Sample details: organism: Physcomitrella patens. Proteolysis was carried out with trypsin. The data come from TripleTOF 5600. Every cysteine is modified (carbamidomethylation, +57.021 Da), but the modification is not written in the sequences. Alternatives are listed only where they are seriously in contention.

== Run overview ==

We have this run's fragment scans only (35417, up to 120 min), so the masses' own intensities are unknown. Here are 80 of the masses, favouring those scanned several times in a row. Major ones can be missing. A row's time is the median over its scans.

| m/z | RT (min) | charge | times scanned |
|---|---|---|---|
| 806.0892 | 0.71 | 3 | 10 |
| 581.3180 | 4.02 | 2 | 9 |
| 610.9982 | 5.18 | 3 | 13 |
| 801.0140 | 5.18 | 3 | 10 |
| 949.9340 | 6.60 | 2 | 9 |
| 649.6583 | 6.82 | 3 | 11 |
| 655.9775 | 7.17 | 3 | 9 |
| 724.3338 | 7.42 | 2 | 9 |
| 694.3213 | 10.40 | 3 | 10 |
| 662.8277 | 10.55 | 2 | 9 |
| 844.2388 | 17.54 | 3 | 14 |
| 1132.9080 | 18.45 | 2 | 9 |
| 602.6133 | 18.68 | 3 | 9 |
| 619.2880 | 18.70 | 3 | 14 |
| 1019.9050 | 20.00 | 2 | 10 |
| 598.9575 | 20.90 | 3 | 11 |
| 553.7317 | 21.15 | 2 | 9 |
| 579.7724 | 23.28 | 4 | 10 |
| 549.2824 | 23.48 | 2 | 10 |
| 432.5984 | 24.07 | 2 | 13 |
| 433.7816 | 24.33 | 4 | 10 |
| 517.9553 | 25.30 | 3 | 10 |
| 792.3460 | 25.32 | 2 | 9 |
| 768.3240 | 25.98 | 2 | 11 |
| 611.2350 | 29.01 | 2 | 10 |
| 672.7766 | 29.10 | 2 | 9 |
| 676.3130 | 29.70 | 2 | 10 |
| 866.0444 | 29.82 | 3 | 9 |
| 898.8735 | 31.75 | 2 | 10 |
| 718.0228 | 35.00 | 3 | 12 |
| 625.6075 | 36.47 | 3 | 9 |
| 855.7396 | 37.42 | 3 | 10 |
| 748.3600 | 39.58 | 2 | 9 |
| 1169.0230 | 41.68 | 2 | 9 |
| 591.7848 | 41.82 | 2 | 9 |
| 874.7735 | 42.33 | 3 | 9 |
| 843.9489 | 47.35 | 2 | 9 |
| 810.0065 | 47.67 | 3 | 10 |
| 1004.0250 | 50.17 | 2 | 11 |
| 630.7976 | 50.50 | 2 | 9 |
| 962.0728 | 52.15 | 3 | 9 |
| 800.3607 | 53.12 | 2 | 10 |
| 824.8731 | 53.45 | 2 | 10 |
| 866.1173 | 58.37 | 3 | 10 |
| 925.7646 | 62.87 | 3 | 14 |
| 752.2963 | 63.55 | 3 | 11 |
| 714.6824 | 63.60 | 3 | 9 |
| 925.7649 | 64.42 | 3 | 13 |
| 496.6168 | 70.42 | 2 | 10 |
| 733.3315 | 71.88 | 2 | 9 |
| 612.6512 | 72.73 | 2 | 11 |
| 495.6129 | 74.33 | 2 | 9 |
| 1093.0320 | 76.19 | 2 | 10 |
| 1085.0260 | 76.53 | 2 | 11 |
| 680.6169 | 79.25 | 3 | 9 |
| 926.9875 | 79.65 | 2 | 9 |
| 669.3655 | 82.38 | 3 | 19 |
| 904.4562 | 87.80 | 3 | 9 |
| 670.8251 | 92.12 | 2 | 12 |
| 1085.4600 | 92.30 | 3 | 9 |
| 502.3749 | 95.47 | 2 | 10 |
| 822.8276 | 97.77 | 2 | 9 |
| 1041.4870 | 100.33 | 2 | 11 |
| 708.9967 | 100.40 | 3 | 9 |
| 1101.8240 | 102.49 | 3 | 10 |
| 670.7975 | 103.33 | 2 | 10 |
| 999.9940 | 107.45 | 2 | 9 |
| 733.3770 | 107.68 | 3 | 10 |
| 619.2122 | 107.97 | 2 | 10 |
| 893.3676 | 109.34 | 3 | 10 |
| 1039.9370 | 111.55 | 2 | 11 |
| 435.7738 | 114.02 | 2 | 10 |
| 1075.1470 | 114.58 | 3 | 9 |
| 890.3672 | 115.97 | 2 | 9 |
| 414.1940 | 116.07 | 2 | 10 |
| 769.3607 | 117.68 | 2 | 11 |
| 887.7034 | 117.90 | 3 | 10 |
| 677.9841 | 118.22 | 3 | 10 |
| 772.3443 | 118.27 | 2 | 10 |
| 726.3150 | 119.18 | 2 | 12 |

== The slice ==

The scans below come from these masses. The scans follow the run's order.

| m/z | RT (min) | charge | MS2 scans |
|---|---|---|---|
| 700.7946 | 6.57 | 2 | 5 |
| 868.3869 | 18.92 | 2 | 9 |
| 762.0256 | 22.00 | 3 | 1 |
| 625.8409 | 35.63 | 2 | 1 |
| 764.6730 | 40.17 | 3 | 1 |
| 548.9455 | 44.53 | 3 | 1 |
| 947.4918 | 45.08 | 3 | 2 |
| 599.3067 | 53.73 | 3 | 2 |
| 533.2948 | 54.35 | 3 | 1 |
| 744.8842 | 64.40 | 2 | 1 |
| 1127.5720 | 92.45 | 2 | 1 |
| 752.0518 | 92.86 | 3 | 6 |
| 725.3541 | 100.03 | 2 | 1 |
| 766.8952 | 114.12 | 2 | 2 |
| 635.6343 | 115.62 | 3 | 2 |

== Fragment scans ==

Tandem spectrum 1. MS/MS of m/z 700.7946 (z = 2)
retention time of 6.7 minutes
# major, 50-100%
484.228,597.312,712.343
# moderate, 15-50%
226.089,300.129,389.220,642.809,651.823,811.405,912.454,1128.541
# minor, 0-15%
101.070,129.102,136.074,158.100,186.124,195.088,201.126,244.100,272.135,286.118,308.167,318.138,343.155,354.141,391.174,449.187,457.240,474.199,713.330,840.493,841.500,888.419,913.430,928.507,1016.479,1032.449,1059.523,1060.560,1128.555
Fragment matches:
- 484.228: y4
- 597.312: y5
- 712.343: y6
- 811.405: y7
- 912.454: y8
- 1059.523: y9
- 272.135: y2-H2O
- 1128.541: y10-H2O
- 195.088: internal GH
ID: S[Phospho]SSFTVDIGHDR, probability 65% or SS[Phospho]SFTVDIGHDR, probability 20% or SSS[Phospho]FTVDIGHDR, probability 15%
Too few site-determining ions to place the modification firmly.

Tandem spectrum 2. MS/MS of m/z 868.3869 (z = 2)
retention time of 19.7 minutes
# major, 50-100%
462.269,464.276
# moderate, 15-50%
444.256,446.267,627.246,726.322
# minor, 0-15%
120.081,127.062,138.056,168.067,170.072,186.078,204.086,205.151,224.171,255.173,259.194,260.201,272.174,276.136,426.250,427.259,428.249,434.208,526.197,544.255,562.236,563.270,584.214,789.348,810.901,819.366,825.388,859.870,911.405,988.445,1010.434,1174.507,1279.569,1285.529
Fragment matches:
- 272.174: y2
- 526.197: y4
- 627.246: y5
- 726.322: y6
- 825.388: y7
- 988.445: y8
- 1174.507: y10
- 789.348: y13^2
- 434.208: b4
- 911.405: b8
- 1285.529: y11-NH3
- 544.255: b5-H2O
- 859.870: precursor-NH3^2
- 120.081: immonium F
ID: SAFQQGEYVVTSS[Phospho]PR, probability 85% or SAFQQGEYVVTS[Phospho]SPR, probability 10%
Too few site-determining ions to place the modification firmly.

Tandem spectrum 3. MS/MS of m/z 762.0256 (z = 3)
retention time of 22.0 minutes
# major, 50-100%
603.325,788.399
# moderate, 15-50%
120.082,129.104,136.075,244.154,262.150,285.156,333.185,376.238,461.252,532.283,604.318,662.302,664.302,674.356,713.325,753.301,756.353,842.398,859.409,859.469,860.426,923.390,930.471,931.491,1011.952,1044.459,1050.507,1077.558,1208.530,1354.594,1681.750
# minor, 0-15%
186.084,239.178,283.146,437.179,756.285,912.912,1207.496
Fragment matches:
- 262.150: y2
- 333.185: y3
- 461.252: y4
- 532.283: y5
- 603.325: y6
- 674.356: y7
- 788.399: y8
- 930.471: y10
- 1077.558: y11
- 186.084: b2
- 285.156: b3
- 1044.459: b10
- 1354.594: b12
- 713.325: b13^2
- 1681.750: b16
- 1011.952: b20^2
- 842.398: y9-NH3
- 756.353: precursor-NH3^3
- 120.082: immonium F
- 136.075: immonium Y
ID: NAVSGNKDEEYFAANAAAQASR, probability 99%

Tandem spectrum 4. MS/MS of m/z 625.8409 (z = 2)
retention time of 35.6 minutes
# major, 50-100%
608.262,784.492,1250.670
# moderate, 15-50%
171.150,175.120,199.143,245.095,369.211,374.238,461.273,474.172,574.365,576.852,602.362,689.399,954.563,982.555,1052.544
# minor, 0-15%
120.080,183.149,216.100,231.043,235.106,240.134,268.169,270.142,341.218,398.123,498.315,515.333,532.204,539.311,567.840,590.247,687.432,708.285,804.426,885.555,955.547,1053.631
Fragment matches:
- 374.238: y4
- 461.273: y5
- 574.365: y6
- 687.432: y7
- 784.492: y8
- 885.555: y9
- 1052.544: y10
- 199.143: b2
- 954.563: y10-H3PO4
- 1053.631: y11-H3PO4
- 268.169: b3-H3PO4
- 369.211: b4-H3PO4
- 171.150: a2
- 576.852: precursor-H3PO4^2
- 1250.670: precursor
- 216.100: internal SGA
ID: VVS[Phospho]TPILSGAVK, probability 85% or VVST[Phospho]PILSGAVK, probability 15%
Too few site-determining ions to place the modification firmly.

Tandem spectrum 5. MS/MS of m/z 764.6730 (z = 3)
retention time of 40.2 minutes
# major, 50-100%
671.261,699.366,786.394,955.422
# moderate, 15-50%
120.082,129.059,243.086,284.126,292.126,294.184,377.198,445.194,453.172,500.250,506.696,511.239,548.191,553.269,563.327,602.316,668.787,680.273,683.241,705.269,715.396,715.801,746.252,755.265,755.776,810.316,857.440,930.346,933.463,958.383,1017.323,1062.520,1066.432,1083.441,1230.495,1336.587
Fragment matches:
- 602.316: y6
- 699.366: y7
- 786.394: y8
- 933.463: y9
- 1062.520: y10
- 506.696: b10^2
- 1083.441: b11
- 1230.495: b12
- 680.273: b13^2
- 955.422: y19-NH3^2
- 671.261: b13-H2O^2
- 120.082: immonium F
ID: DHLGSNADSDAFEFSPPATADK, probability 90%

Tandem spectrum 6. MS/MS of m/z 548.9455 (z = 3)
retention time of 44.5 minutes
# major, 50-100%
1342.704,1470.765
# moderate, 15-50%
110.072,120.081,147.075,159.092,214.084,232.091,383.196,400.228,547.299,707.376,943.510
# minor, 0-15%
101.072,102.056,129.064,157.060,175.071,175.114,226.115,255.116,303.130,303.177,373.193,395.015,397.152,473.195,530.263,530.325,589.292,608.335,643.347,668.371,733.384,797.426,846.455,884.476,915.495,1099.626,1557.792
Fragment matches:
- 303.177: y3
- 400.228: y4
- 547.299: y5
- 733.384: y6
- 846.455: y7
- 943.510: y8
- 1099.626: y9
- 643.347: y11^2
- 1342.704: y12
- 707.376: y13^2
- 1470.765: y14
- 1557.792: y15
- 175.071: b2
- 232.091: b3
- 303.130: b4
- 530.263: y5-NH3
- 157.060: b2-H2O
- 214.084: b3-H2O
- 147.075: a2
- 120.081: immonium F
- 159.092: immonium W
ID: SSGAGADRPLWFPGAR, probability 99%

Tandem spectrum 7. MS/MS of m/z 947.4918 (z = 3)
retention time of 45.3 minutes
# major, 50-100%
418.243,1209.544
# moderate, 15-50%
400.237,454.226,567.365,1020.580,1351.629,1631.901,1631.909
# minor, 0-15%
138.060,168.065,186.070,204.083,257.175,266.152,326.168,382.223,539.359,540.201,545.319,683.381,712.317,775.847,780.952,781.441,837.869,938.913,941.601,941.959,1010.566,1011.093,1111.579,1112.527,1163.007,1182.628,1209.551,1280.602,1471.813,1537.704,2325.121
Fragment matches:
- 545.319: y5
- 712.317: y6
- 1209.551: y12
- 1280.602: y13
- 1351.629: y14
- 1537.704: y16
- 567.365: b5
- 1020.580: b9
- 780.952: b15^2
- 1631.909: b16
- 1111.579: y12-H3PO4
- 1182.628: y13-H3PO4
- 1471.813: b14-H2O
- 454.226: internal PLDQ
ID: RITPVPLDQPSVSVAAPGSNAAS[Phospho]PTVTK, probability 80%

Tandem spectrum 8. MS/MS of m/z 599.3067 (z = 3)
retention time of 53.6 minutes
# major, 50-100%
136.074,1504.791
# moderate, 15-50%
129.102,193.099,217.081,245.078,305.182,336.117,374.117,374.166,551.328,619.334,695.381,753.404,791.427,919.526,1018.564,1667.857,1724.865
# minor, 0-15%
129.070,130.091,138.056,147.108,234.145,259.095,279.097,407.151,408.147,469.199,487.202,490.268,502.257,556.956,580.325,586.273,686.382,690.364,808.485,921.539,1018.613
Fragment matches:
- 234.145: y2
- 305.182: y3
- 619.334: y6
- 791.427: y8
- 919.526: y9
- 695.381: y13^2
- 1504.791: y14
- 1667.857: y15
- 1724.865: y16
- 407.151: b4
- 129.102: y1-H2O
- 686.382: y13-H2O^2
- 217.081: internal DE-CO
- 245.078: internal DE
- 259.095: internal EE
- 279.097: internal YD
- 336.117: internal GYD
- 374.117: internal DEE
- 374.166: internal TANS
- 487.202: internal DEEL
- 136.074: immonium Y
ID: AGYDEELVKTANSIASK, probability 99%

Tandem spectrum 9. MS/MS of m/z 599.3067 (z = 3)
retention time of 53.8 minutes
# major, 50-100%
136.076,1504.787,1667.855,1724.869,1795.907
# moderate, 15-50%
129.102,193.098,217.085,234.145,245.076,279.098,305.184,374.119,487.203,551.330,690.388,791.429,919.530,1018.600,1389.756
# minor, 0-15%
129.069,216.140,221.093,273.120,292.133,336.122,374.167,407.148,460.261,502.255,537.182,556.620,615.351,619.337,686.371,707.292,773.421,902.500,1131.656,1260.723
Same precursor as scan 8 and at about the same time. Recurring here: scan 8's y2, y3, y6, y8, y9, y14, y15 and y16.
Fragment matches:
- 234.145: y2
- 305.184: y3
- 619.337: y6
- 690.388: y7
- 791.429: y8
- 919.530: y9
- 460.261: y9^2
- 1018.600: y10
- 1131.656: y11
- 1260.723: y12
- 1389.756: y13
- 1504.787: y14
- 1667.855: y15
- 556.620: y15^3
- 1724.869: y16
- 292.133: b3
- 407.148: b4
- 129.102: y1-H2O
- 773.421: y8-H2O
- 902.500: y9-NH3
- 686.371: y13-H2O^2
- 1795.907: precursor
- 193.098: internal GY-CO
- 217.085: internal DE-CO
- 221.093: internal GY
- 245.076: internal DE
- 273.120: internal ANS
- 279.098: internal YD
- 336.122: internal GYD
- 374.119: internal DEE
- 374.167: internal TANS
- 487.203: internal DEEL
- 537.182: internal YDEE
- 136.076: immonium Y
ID: AGYDEELVKTANSIASK, probability 99%

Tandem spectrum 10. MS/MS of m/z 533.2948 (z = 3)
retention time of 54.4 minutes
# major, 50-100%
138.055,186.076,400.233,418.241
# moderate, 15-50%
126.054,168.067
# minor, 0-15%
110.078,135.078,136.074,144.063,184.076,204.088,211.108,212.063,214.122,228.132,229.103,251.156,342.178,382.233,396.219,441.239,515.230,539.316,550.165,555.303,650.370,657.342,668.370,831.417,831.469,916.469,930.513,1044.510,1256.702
Fragment matches:
- 1256.702: y11
- 228.132: b2
- 342.178: b3
- 441.239: b4
- 668.370: b6
- 930.513: b8
- 211.108: b2-NH3
- 650.370: b6-H2O
- 136.074: immonium Y
ID: LNNVLNVYEAHLAK, probability 90%

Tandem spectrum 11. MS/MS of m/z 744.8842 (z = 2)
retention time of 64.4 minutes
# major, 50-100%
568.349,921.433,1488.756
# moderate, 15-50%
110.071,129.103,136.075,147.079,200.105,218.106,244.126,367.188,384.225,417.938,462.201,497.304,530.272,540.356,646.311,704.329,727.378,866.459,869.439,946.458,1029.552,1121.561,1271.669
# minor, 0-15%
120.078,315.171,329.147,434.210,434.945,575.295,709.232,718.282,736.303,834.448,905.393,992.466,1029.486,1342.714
Fragment matches:
- 147.079: y1
- 921.433: y8
- 992.466: y9
- 200.105: b2
- 384.225: b4
- 497.304: b5
- 568.349: b6
- 866.459: b9
- 1029.552: b10
- 1271.669: b12
- 1342.714: b13
- 329.147: y3-H2O
- 540.356: a6
- 462.201: internal PSNY
- 704.329: internal PSNYIE
- 136.075: immonium Y
ID: QAIALAPSNYIEAQ, probability 85%

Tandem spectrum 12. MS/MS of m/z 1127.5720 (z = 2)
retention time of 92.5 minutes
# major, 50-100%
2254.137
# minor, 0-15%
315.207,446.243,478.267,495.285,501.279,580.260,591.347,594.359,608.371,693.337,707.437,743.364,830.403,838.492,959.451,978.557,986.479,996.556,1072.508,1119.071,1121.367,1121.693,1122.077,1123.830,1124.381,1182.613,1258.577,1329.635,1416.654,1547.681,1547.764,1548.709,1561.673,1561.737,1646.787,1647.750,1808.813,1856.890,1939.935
Fragment matches:
- 315.207: y3
- 743.364: y8
- 830.403: y9
- 959.451: y10
- 1072.508: y11
- 1258.577: y13
- 1329.635: y14
- 1416.654: y15
- 1547.681: y16
- 1646.787: y17
- 1856.890: y19
- 495.285: b5
- 608.371: b6
- 707.437: b7
- 838.492: b8
- 996.556: b10
- 1182.613: b12
- 1939.935: b20
- 478.267: b5-NH3
- 591.347: b6-NH3
- 978.557: b10-H2O
- 1119.071: precursor-NH3^2
- 2254.137: precursor
ID: LGINPIVMSAGELESGNAGEPAK, probability 99%

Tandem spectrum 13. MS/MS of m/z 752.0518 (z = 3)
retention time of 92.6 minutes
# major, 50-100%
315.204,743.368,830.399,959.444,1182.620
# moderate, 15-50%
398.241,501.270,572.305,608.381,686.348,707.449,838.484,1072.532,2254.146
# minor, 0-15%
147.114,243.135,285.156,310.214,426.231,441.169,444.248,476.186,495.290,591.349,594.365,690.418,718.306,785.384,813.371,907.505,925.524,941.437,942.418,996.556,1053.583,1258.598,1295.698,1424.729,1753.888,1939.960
The same neutral mass as scan 12, at another charge and at about the same time. Recurring here: that scan's b12, b20, y3, y8, y9, y10, y11 and y13.
Fragment matches:
- 147.114: y1
- 315.204: y3
- 444.248: y4
- 501.270: y5
- 572.305: y6
- 686.348: y7
- 743.368: y8
- 830.399: y9
- 959.444: y10
- 1072.532: y11
- 1258.598: y13
- 398.241: b4
- 495.290: b5
- 608.381: b6
- 707.449: b7
- 838.484: b8
- 925.524: b9
- 996.556: b10
- 1053.583: b11
- 1182.620: b12
- 1295.698: b13
- 1424.729: b14
- 1753.888: b18
- 1939.960: b20
- 426.231: y4-H2O
- 813.371: y9-NH3
- 941.437: y10-H2O
- 942.418: y10-NH3
- 591.349: b6-NH3
- 690.418: b7-NH3
- 907.505: b9-H2O
- 2254.146: precursor
- 243.135: internal EL
- 285.156: internal GIN
- 310.214: internal PIV
ID: LGINPIVMSAGELESGNAGEPAK, probability 99%

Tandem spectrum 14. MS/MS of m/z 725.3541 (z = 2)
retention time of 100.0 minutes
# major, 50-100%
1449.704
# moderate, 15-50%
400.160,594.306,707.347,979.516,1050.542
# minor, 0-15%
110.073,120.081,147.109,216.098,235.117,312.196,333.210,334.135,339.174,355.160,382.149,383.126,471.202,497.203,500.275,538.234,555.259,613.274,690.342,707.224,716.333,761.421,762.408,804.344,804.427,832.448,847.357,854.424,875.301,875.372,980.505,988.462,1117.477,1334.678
Fragment matches:
- 333.210: y3
- 832.448: y8
- 979.516: y9
- 1050.542: y10
- 594.306: y11^2
- 1334.678: y12
- 400.160: b3
- 471.202: b4
- 804.344: b7
- 875.372: b8
- 988.462: b9
- 1117.477: b10
- 382.149: b3-H2O
- 1449.704: precursor
- 110.073: immonium H
- 120.081: immonium F
ID: DFHAFADALESVK, probability 99%

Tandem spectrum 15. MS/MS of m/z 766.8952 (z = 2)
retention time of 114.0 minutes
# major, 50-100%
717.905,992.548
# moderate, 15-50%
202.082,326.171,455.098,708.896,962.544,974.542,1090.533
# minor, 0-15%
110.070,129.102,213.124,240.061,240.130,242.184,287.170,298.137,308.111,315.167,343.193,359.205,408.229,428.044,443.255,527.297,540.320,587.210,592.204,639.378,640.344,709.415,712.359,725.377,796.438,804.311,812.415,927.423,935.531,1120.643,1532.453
Fragment matches:
- 359.205: y3
- 527.297: y5
- 1090.533: y10
- 202.082: b2
- 315.167: b3
- 443.255: b4
- 540.320: b5
- 639.378: b6
- 796.438: y8-H3PO4
- 992.548: y10-H3PO4
- 1120.643: y11-H3PO4
- 298.137: b3-NH3
- 287.170: a3
- 717.905: precursor-H3PO4^2
ID: SNLKPVSS[Phospho]LPAPSR, probability 50% or SNLKPVS[Phospho]SLPAPSR, probability 45%
Too few site-determining ions to place the modification firmly.

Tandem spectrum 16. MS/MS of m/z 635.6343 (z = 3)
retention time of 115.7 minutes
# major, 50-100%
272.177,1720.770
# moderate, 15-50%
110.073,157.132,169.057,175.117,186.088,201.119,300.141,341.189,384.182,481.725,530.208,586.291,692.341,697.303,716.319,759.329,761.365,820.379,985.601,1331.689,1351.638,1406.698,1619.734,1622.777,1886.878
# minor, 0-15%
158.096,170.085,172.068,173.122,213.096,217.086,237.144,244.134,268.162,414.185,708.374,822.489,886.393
Fragment matches:
- 175.117: y1
- 272.177: y2
- 820.379: y7
- 481.725: y9^2
- 1619.734: y15
- 1720.770: y16
- 586.291: b6
- 341.189: y3-H3PO4
- 1406.698: y14-H3PO4
- 761.365: y15-H3PO4^2
- 1622.777: y16-H3PO4
- 268.162: b3-H2O
- 697.303: b7-H2O
- 157.132: a2
- 186.088: internal GQ
ID: ALTDGQELDAAGAPRS[Phospho]PR, probability 98%

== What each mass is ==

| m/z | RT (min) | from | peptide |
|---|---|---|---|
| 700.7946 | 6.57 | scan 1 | S[Phospho]SSFTVDIGHDR (site uncertain) |
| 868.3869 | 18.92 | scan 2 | SAFQQGEYVVTSS[Phospho]PR (site uncertain) |
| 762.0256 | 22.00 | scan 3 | NAVSGNKDEEYFAANAAAQASR |
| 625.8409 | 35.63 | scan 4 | VVS[Phospho]TPILSGAVK (site uncertain) |
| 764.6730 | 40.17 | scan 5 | DHLGSNADSDAFEFSPPATADK |
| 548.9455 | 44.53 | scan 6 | SSGAGADRPLWFPGAR |
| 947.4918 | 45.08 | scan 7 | RITPVPLDQPSVSVAAPGSNAAS[Phospho]PTVTK (uncertain) |
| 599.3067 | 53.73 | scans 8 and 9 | AGYDEELVKTANSIASK |
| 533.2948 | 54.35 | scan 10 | LNNVLNVYEAHLAK |
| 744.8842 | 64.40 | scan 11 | QAIALAPSNYIEAQ |
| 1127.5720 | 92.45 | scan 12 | LGINPIVMSAGELESGNAGEPAK |
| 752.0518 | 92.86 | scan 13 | LGINPIVMSAGELESGNAGEPAK |
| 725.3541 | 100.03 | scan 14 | DFHAFADALESVK |
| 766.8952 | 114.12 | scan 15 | SNLKPVSS[Phospho]LPAPSR (site uncertain) |
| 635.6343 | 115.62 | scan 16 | ALTDGQELDAAGAPRS[Phospho]PR |